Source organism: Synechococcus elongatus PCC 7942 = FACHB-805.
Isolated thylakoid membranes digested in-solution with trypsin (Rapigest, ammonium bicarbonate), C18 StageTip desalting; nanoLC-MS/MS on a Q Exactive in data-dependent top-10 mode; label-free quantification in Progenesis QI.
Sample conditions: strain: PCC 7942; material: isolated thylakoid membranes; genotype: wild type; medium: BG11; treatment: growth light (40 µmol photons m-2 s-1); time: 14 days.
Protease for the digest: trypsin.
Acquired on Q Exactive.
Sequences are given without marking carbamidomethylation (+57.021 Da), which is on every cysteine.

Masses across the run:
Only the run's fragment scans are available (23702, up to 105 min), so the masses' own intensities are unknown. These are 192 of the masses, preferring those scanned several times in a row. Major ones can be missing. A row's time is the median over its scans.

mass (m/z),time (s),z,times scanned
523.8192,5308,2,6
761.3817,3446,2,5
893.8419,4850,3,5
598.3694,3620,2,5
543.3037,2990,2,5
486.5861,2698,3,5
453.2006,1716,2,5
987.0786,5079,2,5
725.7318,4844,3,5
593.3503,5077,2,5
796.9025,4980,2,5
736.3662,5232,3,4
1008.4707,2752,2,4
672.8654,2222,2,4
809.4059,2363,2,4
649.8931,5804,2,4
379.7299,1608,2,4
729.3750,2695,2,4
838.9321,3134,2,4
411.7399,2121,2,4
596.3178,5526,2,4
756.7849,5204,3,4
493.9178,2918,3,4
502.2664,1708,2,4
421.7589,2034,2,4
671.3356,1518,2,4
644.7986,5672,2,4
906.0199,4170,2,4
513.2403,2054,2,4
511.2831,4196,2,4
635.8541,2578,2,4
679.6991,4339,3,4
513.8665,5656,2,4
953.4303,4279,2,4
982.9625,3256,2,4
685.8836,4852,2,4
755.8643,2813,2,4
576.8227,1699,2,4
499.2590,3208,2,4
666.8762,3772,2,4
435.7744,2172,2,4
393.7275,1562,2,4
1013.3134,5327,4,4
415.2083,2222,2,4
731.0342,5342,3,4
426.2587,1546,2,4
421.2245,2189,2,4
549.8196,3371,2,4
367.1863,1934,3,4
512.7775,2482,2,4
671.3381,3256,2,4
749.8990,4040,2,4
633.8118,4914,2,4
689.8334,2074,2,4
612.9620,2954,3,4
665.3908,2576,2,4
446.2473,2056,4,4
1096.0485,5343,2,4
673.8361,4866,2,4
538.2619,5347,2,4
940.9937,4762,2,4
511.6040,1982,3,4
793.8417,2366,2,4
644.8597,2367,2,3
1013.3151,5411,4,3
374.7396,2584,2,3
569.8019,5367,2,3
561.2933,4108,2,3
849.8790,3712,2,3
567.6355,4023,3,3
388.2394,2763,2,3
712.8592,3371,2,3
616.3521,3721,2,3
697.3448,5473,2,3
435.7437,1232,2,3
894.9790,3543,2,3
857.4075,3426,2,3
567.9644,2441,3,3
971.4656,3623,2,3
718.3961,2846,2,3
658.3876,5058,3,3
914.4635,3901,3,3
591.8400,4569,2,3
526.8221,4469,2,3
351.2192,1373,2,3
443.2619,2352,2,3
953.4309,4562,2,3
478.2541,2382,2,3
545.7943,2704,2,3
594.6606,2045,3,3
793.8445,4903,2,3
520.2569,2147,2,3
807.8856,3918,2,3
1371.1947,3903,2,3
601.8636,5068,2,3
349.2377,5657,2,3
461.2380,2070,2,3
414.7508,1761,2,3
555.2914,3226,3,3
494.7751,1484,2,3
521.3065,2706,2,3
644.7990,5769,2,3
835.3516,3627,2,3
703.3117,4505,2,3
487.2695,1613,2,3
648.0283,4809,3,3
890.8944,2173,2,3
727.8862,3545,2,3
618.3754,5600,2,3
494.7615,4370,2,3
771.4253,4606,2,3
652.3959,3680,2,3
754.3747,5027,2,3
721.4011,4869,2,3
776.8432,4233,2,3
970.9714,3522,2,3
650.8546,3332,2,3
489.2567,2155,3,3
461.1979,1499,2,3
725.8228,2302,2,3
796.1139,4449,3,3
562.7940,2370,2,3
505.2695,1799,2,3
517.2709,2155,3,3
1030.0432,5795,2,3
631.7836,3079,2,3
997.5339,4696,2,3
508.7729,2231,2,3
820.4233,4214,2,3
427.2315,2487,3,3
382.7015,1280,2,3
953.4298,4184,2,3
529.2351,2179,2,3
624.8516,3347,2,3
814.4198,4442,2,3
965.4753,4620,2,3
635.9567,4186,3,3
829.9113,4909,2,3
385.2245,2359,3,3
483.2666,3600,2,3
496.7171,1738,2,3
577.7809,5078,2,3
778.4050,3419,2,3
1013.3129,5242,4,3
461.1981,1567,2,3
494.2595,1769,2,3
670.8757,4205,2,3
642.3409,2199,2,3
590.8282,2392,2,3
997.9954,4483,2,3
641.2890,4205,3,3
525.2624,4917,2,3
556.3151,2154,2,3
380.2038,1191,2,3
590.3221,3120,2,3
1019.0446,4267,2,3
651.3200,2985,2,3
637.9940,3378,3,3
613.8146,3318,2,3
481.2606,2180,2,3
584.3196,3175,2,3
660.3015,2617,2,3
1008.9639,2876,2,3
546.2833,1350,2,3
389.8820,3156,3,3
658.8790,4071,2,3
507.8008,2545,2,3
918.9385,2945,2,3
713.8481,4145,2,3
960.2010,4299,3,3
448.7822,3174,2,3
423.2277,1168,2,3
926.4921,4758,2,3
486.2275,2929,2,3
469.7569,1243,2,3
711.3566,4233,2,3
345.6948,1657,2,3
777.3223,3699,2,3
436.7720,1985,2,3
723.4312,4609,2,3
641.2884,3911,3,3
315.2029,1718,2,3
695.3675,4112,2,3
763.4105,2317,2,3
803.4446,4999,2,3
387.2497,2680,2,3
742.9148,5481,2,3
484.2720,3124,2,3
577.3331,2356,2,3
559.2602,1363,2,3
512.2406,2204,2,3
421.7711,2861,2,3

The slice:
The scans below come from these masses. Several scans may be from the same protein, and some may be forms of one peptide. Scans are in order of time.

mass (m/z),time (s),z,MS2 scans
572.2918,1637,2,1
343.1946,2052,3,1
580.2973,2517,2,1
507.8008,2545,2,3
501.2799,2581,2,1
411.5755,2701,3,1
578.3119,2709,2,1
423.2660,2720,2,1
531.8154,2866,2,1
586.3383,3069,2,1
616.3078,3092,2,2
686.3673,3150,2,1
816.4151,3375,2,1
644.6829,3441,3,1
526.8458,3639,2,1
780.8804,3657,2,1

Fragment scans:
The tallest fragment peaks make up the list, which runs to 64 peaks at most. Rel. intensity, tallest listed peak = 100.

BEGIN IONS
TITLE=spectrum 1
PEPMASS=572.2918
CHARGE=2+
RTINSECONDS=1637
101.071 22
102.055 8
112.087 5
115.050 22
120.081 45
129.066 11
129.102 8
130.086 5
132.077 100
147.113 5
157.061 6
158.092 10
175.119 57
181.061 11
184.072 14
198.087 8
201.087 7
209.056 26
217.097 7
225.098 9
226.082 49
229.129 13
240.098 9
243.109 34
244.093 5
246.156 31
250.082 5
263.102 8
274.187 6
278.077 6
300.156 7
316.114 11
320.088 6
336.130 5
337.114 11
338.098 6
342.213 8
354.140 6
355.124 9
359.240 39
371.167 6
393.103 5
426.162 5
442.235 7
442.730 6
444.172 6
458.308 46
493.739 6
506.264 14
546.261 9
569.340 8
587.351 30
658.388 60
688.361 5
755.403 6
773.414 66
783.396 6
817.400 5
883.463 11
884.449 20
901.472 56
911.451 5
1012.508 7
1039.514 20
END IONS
Fragment assignments: 175.119: y1 +R | 246.156: y2 +A | 359.240: y3 +L | 458.308: y4 +V | 587.351: y5 +E | 658.388: y6 +A | 773.414: y7 +D | 901.472: y8 +Q | 243.109: b2 +NQ | 371.167: b3 +Q | 158.092: y1-NH3 | 229.129: y2-NH3 | 342.213: y3-NH3 | 569.340: y5-H2O | 755.403: y7-H2O | 883.463: y8-H2O | 884.449: y8-NH3 | 442.235: y8-H2O++ | 442.730: y8-NH3++ | 1012.508: y9-NH3 | 506.264: y9-H2O++ | 225.098: b2-H2O | 226.082: b2-NH3 | 354.140: b3-NH3 | 201.087: int AE | 244.093: int QD | 300.156: int AEV | 316.114: int DAE | 444.172: int QDAE | 101.071: immonium Q | 102.055: immonium E | 112.087: immonium R-NH3
Call: NQQDAEVLAR
Certainty: almost certain, 99%

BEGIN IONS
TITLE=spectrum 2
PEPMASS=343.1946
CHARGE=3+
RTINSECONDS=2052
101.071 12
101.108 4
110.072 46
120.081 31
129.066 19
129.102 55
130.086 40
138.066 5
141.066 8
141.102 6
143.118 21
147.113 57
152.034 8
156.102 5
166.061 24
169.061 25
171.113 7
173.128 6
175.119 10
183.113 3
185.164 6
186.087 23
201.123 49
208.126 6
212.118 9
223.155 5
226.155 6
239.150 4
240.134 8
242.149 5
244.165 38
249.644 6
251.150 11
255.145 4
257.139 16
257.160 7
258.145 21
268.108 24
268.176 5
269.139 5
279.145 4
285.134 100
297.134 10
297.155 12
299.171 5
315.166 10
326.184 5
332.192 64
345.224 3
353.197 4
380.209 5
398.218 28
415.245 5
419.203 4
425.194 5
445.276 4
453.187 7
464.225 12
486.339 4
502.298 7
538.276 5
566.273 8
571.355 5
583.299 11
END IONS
Fragment assignments: 147.113: y1 +K | 332.192: y3 +GQ | 445.276: y4 +I | 502.298: y5 +G | 285.134: b2 +FH | 398.218: b3 +L | 583.299: b5 +QG | 129.102: y1-H2O | 130.086: y1-NH3 | 257.160: y2-H2O | 258.145: y2-NH3 | 315.166: y3-NH3 | 380.209: b3-H2O | 566.273: b5-NH3 | 257.139: a2 | 143.118: int GI-CO | 171.113: int GI | 186.087: int QG | 223.155: int HL-CO | 242.149: int LQ | 251.150: int HL | 299.171: int LQG | 101.071: immonium Q | 101.108: immonium K | 110.072: immonium H | 120.081: immonium F
Call: FHLQGIGQK
Certainty: almost certain, 98%

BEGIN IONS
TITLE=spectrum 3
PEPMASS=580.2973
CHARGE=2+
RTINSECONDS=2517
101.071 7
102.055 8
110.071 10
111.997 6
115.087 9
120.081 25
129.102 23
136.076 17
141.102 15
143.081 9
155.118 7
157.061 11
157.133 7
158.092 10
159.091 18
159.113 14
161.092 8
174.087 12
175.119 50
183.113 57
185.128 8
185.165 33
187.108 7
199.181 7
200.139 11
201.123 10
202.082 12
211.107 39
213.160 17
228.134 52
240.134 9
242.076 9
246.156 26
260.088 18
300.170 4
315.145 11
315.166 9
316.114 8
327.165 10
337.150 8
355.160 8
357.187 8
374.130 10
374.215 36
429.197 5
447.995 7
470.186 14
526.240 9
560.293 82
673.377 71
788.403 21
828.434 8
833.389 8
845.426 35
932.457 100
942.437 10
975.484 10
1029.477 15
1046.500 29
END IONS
Fragment assignments: 175.119: y1 +R | 246.156: y2 +A | 374.215: y3 +Q | 560.293: y4 +W | 673.377: y5 +I | 788.403: y6 +D | 845.426: y7 +G | 932.457: y8 +S | 1046.500: y9 +N | 228.134: b2 +LN | 315.166: b3 +S | 158.092: y1-NH3 | 357.187: y3-NH3 | 1029.477: y9-NH3 | 211.107: b2-NH3 | 355.160: b4-NH3 | 470.186: b5-NH3 | 200.139: a2 | 174.087: int NS-CO | 202.082: int NS | 242.076: int SGD-H2O | 260.088: int SGD | 300.170: int IW | 315.145: int WQ | 374.130: int NSGD | 101.071: immonium Q | 159.091: immonium W
Call: LNSGDIWQAR
Certainty: almost certain, 99%

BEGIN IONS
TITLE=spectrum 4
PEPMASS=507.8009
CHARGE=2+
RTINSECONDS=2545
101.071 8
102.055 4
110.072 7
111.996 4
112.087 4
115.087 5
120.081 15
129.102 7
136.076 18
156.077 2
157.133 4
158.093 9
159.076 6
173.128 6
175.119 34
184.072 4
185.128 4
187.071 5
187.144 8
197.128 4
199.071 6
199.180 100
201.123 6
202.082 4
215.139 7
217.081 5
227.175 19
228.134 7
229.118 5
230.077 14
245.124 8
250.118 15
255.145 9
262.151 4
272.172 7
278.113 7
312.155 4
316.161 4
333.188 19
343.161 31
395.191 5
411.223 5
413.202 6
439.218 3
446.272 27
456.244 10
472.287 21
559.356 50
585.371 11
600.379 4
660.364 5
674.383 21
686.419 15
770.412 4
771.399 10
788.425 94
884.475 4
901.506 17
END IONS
Fragment assignments: 175.119: y1 +R | 262.151: y2 +S | 333.188: y3 +A | 446.272: y4 +I | 559.356: y5 +L | 674.383: y6 +D | 788.425: y7 +N | 901.506: y8 +I | 227.175: b2 +II | 456.244: b4 +ND | 158.093: y1-NH3 | 245.124: y2-NH3 | 316.161: y3-NH3 | 770.412: y7-H2O | 771.399: y7-NH3 | 884.475: y8-NH3 | 439.218: b4-NH3 | 199.180: a2 | 157.133: int IA-CO | 159.076: int AS | 185.128: int IA | 201.123: int DL-CO | 202.082: int ND-CO | 228.134: int IN | 229.118: int DL | 230.077: int ND | 343.161: int IND | 112.087: immonium R-NH3
Call: IINDLIASR
Certainty: almost certain, 99%

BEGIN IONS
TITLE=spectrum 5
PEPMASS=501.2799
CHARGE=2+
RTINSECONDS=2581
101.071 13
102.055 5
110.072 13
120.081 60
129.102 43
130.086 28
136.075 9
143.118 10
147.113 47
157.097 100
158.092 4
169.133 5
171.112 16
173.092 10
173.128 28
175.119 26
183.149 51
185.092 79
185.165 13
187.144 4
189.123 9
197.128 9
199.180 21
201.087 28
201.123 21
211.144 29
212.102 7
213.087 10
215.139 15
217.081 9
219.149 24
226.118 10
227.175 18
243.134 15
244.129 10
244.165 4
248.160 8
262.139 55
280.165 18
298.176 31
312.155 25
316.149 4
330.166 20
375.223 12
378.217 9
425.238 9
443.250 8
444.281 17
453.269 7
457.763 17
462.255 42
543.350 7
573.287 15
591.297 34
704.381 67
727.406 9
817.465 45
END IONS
Fragment assignments: 147.113: y1 +K | 262.139: y2 +D | 375.223: y3 +I | 462.255: y4 +S | 591.297: y5 +E | 704.381: y6 +L | 817.465: y7 +L | 457.763: y8++ +P | 185.092: b2 +SP | 298.176: b3 +L | 129.102: y1-H2O | 130.086: y1-NH3 | 244.129: y2-H2O | 573.287: y5-H2O | 280.165: b3-H2O | 157.097: a2 | 173.128: int SI-CO | 183.149: int PL-CO | 199.180: int LL-CO | 201.123: int SI | 211.144: int PL | 215.139: int LE-CO | 217.081: int ES | 227.175: int LL | 243.134: int LE | 312.155: int LES-H2O | 316.149: int SID | 330.166: int LES | 443.250: int LLES | 453.269: int PLLE | 102.055: immonium E
Call: SPLLESIDK
Certainty: almost certain, 99%

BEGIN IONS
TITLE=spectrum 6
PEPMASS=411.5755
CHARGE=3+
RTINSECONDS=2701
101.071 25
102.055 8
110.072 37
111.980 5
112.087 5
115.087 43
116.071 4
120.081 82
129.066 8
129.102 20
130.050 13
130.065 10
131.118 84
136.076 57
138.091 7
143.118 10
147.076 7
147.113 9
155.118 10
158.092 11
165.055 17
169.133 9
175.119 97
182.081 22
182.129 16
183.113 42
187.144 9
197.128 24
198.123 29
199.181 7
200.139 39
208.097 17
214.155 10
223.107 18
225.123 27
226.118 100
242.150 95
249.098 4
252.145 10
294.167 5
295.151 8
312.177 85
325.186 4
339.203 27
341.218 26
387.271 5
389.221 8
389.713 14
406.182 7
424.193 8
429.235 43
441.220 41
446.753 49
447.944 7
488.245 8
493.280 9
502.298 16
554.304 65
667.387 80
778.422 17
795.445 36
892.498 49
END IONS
Fragment assignments: 175.119: y1 +R | 312.177: y2 +H | 441.220: y3 +E | 554.304: y4 +L | 667.387: y5 +L | 795.445: y6 +Q | 892.498: y7 +P | 446.753: y7++ | 242.150: b2 +LQ | 341.218: b3 +V | 158.092: y1-NH3 | 294.167: y2-H2O | 295.151: y2-NH3 | 424.193: y3-NH3 | 778.422: y6-NH3 | 389.221: y6-H2O++ | 389.713: y6-NH3++ | 225.123: b2-NH3 | 214.155: a2 | 169.133: int VP-CO | 197.128: int VP | 198.123: int PQ-CO | 226.118: int PQ | 325.186: int QVP | 339.203: int PQL | 101.071: immonium Q | 102.055: immonium E | 110.072: immonium H | 112.087: immonium R-NH3
Call: LQVPQLLEHR
Certainty: almost certain, 99%

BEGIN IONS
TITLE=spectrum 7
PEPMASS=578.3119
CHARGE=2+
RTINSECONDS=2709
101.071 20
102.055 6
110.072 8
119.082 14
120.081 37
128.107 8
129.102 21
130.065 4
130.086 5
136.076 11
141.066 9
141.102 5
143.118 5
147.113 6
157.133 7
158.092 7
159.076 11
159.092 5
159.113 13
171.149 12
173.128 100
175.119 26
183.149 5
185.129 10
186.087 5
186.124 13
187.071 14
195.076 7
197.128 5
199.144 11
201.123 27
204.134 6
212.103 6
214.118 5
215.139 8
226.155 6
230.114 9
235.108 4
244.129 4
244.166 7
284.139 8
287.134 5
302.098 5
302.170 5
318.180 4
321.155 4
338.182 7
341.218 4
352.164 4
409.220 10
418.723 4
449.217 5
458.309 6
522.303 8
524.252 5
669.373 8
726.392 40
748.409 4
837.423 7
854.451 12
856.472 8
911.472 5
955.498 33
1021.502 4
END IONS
Fragment assignments: 175.119: y1 +R | 338.182: y2 +Y | 409.220: y3 +A | 522.303: y4 +L | 669.373: y5 +F | 726.392: y6 +G | 854.451: y7 +Q | 955.498: y8 +T | 201.123: b2 +TV | 302.170: b3 +T | 158.092: y1-NH3 | 321.155: y2-NH3 | 837.423: y7-NH3 | 173.128: a2 | 157.133: int LA-CO | 185.129: int LA | 186.087: int QG | 212.103: int TQ-H2O | 230.114: int TQ | 235.108: int AY | 287.134: int TQG | 318.180: int GFL | 101.071: immonium Q | 120.081: immonium F | 136.076: immonium Y
Call: TVTQGFLAYR
Certainty: almost certain, 99%

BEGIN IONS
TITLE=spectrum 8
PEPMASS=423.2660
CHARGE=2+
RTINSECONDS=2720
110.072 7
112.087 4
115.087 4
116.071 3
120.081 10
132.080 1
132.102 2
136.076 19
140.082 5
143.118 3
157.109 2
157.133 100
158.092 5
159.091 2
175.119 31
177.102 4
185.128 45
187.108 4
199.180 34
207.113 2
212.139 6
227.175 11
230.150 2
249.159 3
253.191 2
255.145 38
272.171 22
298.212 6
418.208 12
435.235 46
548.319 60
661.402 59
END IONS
Fragment assignments: 175.119: y1 +R | 272.171: y2 +P | 435.235: y3 +Y | 548.319: y4 +I | 661.402: y5 +L | 185.128: b2 +AL | 298.212: b3 +L | 157.109: y1-H2O | 158.092: y1-NH3 | 255.145: y2-NH3 | 418.208: y3-NH3 | 157.133: a2 | 199.180: int LL-CO | 227.175: int LL | 112.087: immonium R-NH3 | 136.076: immonium Y
Call: ALLIYPR
Certainty: almost certain, 99%

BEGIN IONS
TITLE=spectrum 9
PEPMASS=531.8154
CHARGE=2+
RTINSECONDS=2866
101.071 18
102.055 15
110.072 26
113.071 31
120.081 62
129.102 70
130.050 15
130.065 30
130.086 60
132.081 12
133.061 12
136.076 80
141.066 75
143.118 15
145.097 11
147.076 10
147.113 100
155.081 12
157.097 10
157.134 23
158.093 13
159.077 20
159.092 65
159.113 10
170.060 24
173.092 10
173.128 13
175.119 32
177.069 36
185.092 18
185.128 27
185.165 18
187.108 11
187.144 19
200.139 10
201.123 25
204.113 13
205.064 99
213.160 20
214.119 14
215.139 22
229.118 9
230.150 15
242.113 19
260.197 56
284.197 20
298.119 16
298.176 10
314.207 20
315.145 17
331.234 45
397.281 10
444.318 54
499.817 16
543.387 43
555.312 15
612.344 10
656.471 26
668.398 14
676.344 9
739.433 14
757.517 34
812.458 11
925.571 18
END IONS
Fragment assignments: 147.113: y1 +K | 260.197: y2 +L | 331.234: y3 +A | 444.318: y4 +L | 543.387: y5 +V | 656.471: y6 +L | 757.517: y7 +T | 205.064: b2 +M(ox)G | 129.102: y1-H2O | 130.086: y1-NH3 | 314.207: y3-NH3 | 141.066: b2-CH4SO | 242.113: b3-CH4SO | 555.312: b6-CH4SO | 668.398: b7-CH4SO | 739.433: b8-CH4SO | 177.069: a2 | 499.817: precursor-CH4SO++ | 284.197: int VLA | 397.281: int LVLA
Call: M(ox)GTTLVLALK
Certainty: almost certain, 99%

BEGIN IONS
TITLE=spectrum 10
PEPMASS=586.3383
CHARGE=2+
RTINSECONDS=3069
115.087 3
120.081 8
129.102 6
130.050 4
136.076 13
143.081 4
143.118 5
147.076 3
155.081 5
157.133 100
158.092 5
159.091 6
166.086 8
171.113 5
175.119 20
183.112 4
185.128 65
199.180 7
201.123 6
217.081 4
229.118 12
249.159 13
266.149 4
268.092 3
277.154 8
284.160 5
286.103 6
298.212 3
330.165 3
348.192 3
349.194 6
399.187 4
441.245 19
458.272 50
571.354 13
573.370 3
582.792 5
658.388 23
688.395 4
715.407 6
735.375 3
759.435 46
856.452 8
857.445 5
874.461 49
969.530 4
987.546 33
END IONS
Fragment assignments: 175.119: y1 +R | 458.272: y4 +PSV | 571.354: y5 +L | 658.388: y6 +S | 759.435: y7 +T | 874.461: y8 +D | 987.546: y9 +L | 185.128: b2 +AL | 298.212: b3 +L | 158.092: y1-NH3 | 441.245: y4-NH3 | 856.452: y8-H2O | 969.530: y9-H2O | 157.133: a2 | 183.112: int SL-H2O | 201.123: int SL | 217.081: int DT | 229.118: int LD | 266.149: int PSV-H2O | 284.160: int PSV | 330.165: int LDT
Call: ALLDTSLPSVR
Certainty: almost certain, 99%

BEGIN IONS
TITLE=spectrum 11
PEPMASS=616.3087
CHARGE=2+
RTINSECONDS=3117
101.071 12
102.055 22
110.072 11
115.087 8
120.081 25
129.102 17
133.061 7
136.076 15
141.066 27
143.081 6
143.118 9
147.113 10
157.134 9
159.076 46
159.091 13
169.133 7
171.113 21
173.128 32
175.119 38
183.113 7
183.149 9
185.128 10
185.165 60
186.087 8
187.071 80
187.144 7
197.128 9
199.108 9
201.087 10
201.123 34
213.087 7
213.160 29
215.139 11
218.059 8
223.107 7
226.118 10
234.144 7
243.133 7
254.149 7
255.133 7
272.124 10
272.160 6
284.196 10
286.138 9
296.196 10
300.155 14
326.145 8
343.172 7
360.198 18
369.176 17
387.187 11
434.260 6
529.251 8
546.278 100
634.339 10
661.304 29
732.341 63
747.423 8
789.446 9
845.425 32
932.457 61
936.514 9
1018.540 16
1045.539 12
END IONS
Fragment assignments: 175.119: y1 +R | 360.198: y3 +GQ | 546.278: y4 +W | 661.304: y5 +D | 732.341: y6 +A | 845.425: y7 +L | 932.457: y8 +S | 1045.539: y9 +L | 187.071: b2 +GE | 300.155: b3 +L | 387.187: b4 +S | 343.172: y3-NH3 | 529.251: y4-NH3 | 369.176: b4-H2O | 159.076: a2 | 272.160: a3 | 157.134: int LA-CO | 173.128: int LS-CO | 183.113: int LS-H2O | 185.128: int LA | 186.087: int GQ | 201.123: int LS | 215.139: int EL-CO | 243.133: int EL | 101.071: immonium Q | 102.055: immonium E | 159.091: immonium W
Call: GELSLADWGQR
Certainty: almost certain, 99%

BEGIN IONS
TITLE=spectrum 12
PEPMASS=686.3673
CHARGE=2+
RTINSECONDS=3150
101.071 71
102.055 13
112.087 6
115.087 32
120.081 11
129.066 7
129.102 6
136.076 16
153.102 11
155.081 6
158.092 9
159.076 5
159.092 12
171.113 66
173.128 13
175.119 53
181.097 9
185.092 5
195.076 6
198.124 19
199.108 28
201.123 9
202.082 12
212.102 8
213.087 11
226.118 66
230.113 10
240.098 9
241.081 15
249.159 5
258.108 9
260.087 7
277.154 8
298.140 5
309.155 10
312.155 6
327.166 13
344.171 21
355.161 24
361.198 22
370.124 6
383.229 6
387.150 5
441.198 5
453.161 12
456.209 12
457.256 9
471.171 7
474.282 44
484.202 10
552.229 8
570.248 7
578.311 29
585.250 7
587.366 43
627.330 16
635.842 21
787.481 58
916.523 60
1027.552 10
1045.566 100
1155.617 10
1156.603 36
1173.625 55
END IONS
Fragment assignments: 175.119: y1 +R | 361.198: y2 +W | 474.282: y3 +L | 587.366: y4 +I | 787.481: y6 +TV | 916.523: y7 +E | 1045.566: y8 +E | 1173.625: y9 +Q | 635.842: y10++ +P | 199.108: b2 +TP | 327.166: b3 +Q | 456.209: b4 +E | 585.250: b5 +E | 158.092: y1-NH3 | 344.171: y2-NH3 | 457.256: y3-NH3 | 1027.552: y8-H2O | 1155.617: y9-H2O | 1156.603: y9-NH3 | 578.311: y9-H2O++ | 627.330: y10-NH3++ | 181.097: b2-H2O | 309.155: b3-H2O | 171.113: a2 | 173.128: int TV-CO | 198.124: int PQ-CO | 201.123: int TV | 226.118: int PQ | 230.113: int QE-CO | 240.098: int QE-H2O | 258.108: int QE | 355.161: int PQE | 387.150: int QEE | 484.202: int PQEE | 101.071: immonium Q | 102.055: immonium E | 112.087: immonium R-NH3 | 159.092: immonium W
Call: TPQEETVILWR
Certainty: almost certain, 99%

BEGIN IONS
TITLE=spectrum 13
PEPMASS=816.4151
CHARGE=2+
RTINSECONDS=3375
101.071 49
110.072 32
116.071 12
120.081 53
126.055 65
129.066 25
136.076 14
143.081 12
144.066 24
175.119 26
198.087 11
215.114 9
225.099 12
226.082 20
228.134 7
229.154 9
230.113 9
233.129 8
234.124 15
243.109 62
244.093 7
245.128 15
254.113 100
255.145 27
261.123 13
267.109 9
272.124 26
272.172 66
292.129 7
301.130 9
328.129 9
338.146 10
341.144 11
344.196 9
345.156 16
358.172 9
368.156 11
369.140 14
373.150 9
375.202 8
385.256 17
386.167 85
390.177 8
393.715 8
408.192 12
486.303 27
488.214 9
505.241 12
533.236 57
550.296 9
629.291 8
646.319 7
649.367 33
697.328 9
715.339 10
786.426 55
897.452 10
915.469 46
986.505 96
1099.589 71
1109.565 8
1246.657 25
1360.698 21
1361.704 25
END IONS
Fragment assignments: 175.119: y1 +R | 272.172: y2 +P | 385.256: y3 +L | 486.303: y4 +T | 649.367: y5 +Y | 786.426: y6 +H | 393.715: y6++ | 915.469: y7 +E | 986.505: y8 +A | 1099.589: y9 +L | 550.296: y9++ | 1246.657: y10 +F | 1360.698: y11 +N | 144.066: b1 +(ac)-T | 272.124: b2 +Q | 386.167: b3 +N | 533.236: b4 +F | 646.319: b5 +L | 255.145: y2-NH3 | 897.452: y7-H2O | 254.113: b2-H2O | 368.156: b3-H2O | 369.140: b3-NH3 | 629.291: b5-NH3 | 116.071: a1 | 358.172: a3 | 505.241: a4 | 215.114: int QN-CO | 243.109: int QN | 267.109: int EH | 301.130: int HY | 338.146: int AEH | 375.202: int NFL | 390.177: int QNF | 101.071: immonium Q | 110.072: immonium H | 120.081: immonium F | 136.076: immonium Y | 1361.704: y11 13C
Call: (ac)-TQNFLAEHYTLPR
Certainty: almost certain, 99%

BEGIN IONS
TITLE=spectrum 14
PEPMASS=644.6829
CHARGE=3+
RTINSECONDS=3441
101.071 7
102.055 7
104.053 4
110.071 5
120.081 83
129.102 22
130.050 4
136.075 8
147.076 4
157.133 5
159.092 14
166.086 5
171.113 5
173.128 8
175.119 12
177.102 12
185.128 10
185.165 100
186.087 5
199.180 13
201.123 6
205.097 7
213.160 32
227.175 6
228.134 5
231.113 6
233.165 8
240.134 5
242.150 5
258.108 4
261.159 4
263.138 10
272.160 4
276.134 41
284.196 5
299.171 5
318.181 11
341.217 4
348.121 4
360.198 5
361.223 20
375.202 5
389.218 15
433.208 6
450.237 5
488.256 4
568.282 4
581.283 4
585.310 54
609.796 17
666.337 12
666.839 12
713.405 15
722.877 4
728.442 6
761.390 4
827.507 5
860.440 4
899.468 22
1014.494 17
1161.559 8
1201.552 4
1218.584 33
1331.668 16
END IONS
Fragment assignments: 175.119: y1 +R | 360.198: y3 +GQ | 488.256: y5 +GA | 585.310: y6 +P | 713.405: y7 +K | 899.468: y9 +GE | 450.237: y9++ | 1014.494: y10 +D | 1161.559: y11 +F | 581.283: y11++ | 1218.584: y12 +G | 609.796: y12++ | 1331.668: y13 +I | 666.337: y13++ | 722.877: y14++ +I | 860.440: y17++ +AGF | 213.160: b2 +VI | 284.196: b3 +A | 341.217: b4 +G | 568.282: y6-NH3 | 1201.552: y12-NH3 | 185.165: a2 | 157.133: int IA-CO | 171.113: int IG | 177.102: int GF-CO | 185.128: int IA | 186.087: int GQ | 199.180: int II-CO | 205.097: int GF | 227.175: int II | 233.165: int FI-CO | 242.150: int IAG | 261.159: int FI | 276.134: int AGF | 318.181: int GFI | 389.218: int IAGF | 433.208: int IGFD | 101.071: immonium Q | 102.055: immonium E | 120.081: immonium F | 666.839: y13++ 13C
Call: VIAGFIIGFDGEKPGAGQR
Certainty: almost certain, 99%

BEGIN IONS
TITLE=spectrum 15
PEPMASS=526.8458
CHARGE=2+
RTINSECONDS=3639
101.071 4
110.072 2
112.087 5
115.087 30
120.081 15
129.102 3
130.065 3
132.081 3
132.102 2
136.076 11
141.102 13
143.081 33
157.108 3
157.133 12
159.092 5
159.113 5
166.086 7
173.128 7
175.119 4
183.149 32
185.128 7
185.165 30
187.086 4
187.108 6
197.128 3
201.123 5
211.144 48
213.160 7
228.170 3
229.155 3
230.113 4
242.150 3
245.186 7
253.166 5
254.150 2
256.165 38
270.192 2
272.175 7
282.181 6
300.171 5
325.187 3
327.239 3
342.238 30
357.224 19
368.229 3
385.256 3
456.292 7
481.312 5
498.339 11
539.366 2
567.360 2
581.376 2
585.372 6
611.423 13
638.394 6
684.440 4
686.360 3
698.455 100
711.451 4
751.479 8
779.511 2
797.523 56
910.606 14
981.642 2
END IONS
Fragment assignments: 132.102: y1 +L | 245.186: y2 +L | 342.238: y3 +P | 498.339: y4 +R | 611.423: y5 +L | 698.455: y6 +S | 797.523: y7 +V | 910.606: y8 +L | 981.642: y9 +A | 143.081: b2 +AA | 256.165: b3 +L | 711.451: b7 | 481.312: y4-NH3 | 779.511: y7-H2O | 115.087: a2 | 228.170: a3 | 157.133: int AL-CO | 159.113: int VS-CO | 173.128: int SL-CO | 183.149: int PL-CO | 185.128: int AL | 185.165: int LV-CO | 187.108: int VS | 201.123: int SL | 211.144: int PL | 213.160: int LV | 270.192: int LR | 357.224: int SLR | 456.292: int VSLR | 112.087: immonium R-NH3
Call: AALVSLRPLL
Certainty: almost certain, 99%

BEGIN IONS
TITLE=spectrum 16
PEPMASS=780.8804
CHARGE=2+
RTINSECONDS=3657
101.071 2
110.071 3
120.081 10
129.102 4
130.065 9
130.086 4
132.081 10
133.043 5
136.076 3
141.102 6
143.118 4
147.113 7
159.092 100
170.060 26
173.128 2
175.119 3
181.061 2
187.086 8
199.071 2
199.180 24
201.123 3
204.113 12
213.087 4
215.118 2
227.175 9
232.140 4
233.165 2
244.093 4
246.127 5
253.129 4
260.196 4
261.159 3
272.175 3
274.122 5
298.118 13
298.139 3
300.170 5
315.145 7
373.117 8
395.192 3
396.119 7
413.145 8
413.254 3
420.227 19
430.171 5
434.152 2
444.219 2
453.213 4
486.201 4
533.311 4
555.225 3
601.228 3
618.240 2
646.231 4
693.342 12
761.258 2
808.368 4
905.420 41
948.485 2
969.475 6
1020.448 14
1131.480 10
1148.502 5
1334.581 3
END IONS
Fragment assignments: 147.113: y1 +K | 260.196: y2 +L | 420.227: y3 +C | 533.311: y4 +L | 693.342: y5 +C | 808.368: y6 +D | 905.420: y7 +P | 453.213: y7++ | 1020.448: y8 +D | 1148.502: y9 +Q | 1334.581: y10 +W | 227.175: b2 +LL | 413.254: b3 +W | 129.102: y1-H2O | 130.086: y1-NH3 | 1131.480: y9-NH3 | 199.180: a2 | 213.087: int DP | 244.093: int QD | 246.127: int CL-CO | 272.175: int LW-CO | 274.122: int CL | 300.170: int LW | 315.145: int WQ | 373.117: int PDC | 430.171: int WQD | 434.152: int CLC | 486.201: int PDCL | 646.231: int PDCLC | 101.071: immonium Q | 133.043: immonium C(cam) | 159.092: immonium W
Call: LLWQDPDCLCLK
Certainty: almost certain, 99%

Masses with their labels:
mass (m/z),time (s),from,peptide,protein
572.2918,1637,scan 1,NQQDAEVLAR,Protein serine/threonine phosphatase (Q31P59)
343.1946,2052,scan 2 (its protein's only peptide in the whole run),FHLQGIGQK,Phosphatidate cytidylyltransferase (Q31PE6) (rests on one peptide)
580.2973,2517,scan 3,LNSGDIWQAR,Hfq-related domain-containing protein (Q31LW3)
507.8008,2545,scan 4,IINDLIASR,Protein serine/threonine phosphatase (Q31P59)
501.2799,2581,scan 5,SPLLESIDK,Elongator protein 3/MiaB/NifB (Q31MR8)
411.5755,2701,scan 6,LQVPQLLEHR,Protein serine/threonine phosphatase (Q31P59)
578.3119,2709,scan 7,TVTQGFLAYR,Protein serine/threonine phosphatase (Q31P59)
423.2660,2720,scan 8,ALLIYPR,Elongator protein 3/MiaB/NifB (Q31MR8)
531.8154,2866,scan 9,M(ox)GTTLVLALK,Protein serine/threonine phosphatase (Q31P59)
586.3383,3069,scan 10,ALLDTSLPSVR,Hfq-related domain-containing protein (Q31LW3)
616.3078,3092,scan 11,GELSLADWGQR,Protein serine/threonine phosphatase (Q31P59)
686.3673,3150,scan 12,TPQEETVILWR,Hfq-related domain-containing protein (Q31LW3)
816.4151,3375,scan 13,(ac)-TQNFLAEHYTLPR,Protein serine/threonine phosphatase (Q31P59)
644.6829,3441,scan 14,VIAGFIIGFDGEKPGAGQR,Elongator protein 3/MiaB/NifB (Q31MR8)
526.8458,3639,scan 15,AALVSLRPLL,Hfq-related domain-containing protein (Q31LW3)
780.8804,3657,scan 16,LLWQDPDCLCLK,Hfq-related domain-containing protein (Q31LW3)

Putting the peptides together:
- Scans 1, 4, 6, 7, 9, 11 and 13: 7 peptides of Protein serine/threonine phosphatase (Synpcc7942_1130, Q31P59). These scans cover residues 2-14, 309-318, 338-366, 405-414 and 479-489 of its 604 residues.
- Scans 3, 10, 12, 15 and 16: 5 peptides of Hfq-related domain-containing protein (Synpcc7942_1926, Q31LW3). These scans cover residues 29-39 and 55-97 of its 97 residues.
- Scans 5, 8 and 14: 3 peptides of Elongator protein 3/MiaB/NifB (Synpcc7942_1621, Q31MR8). These scans cover residues 3-9, 302-310 and 318-336 of its 522 residues.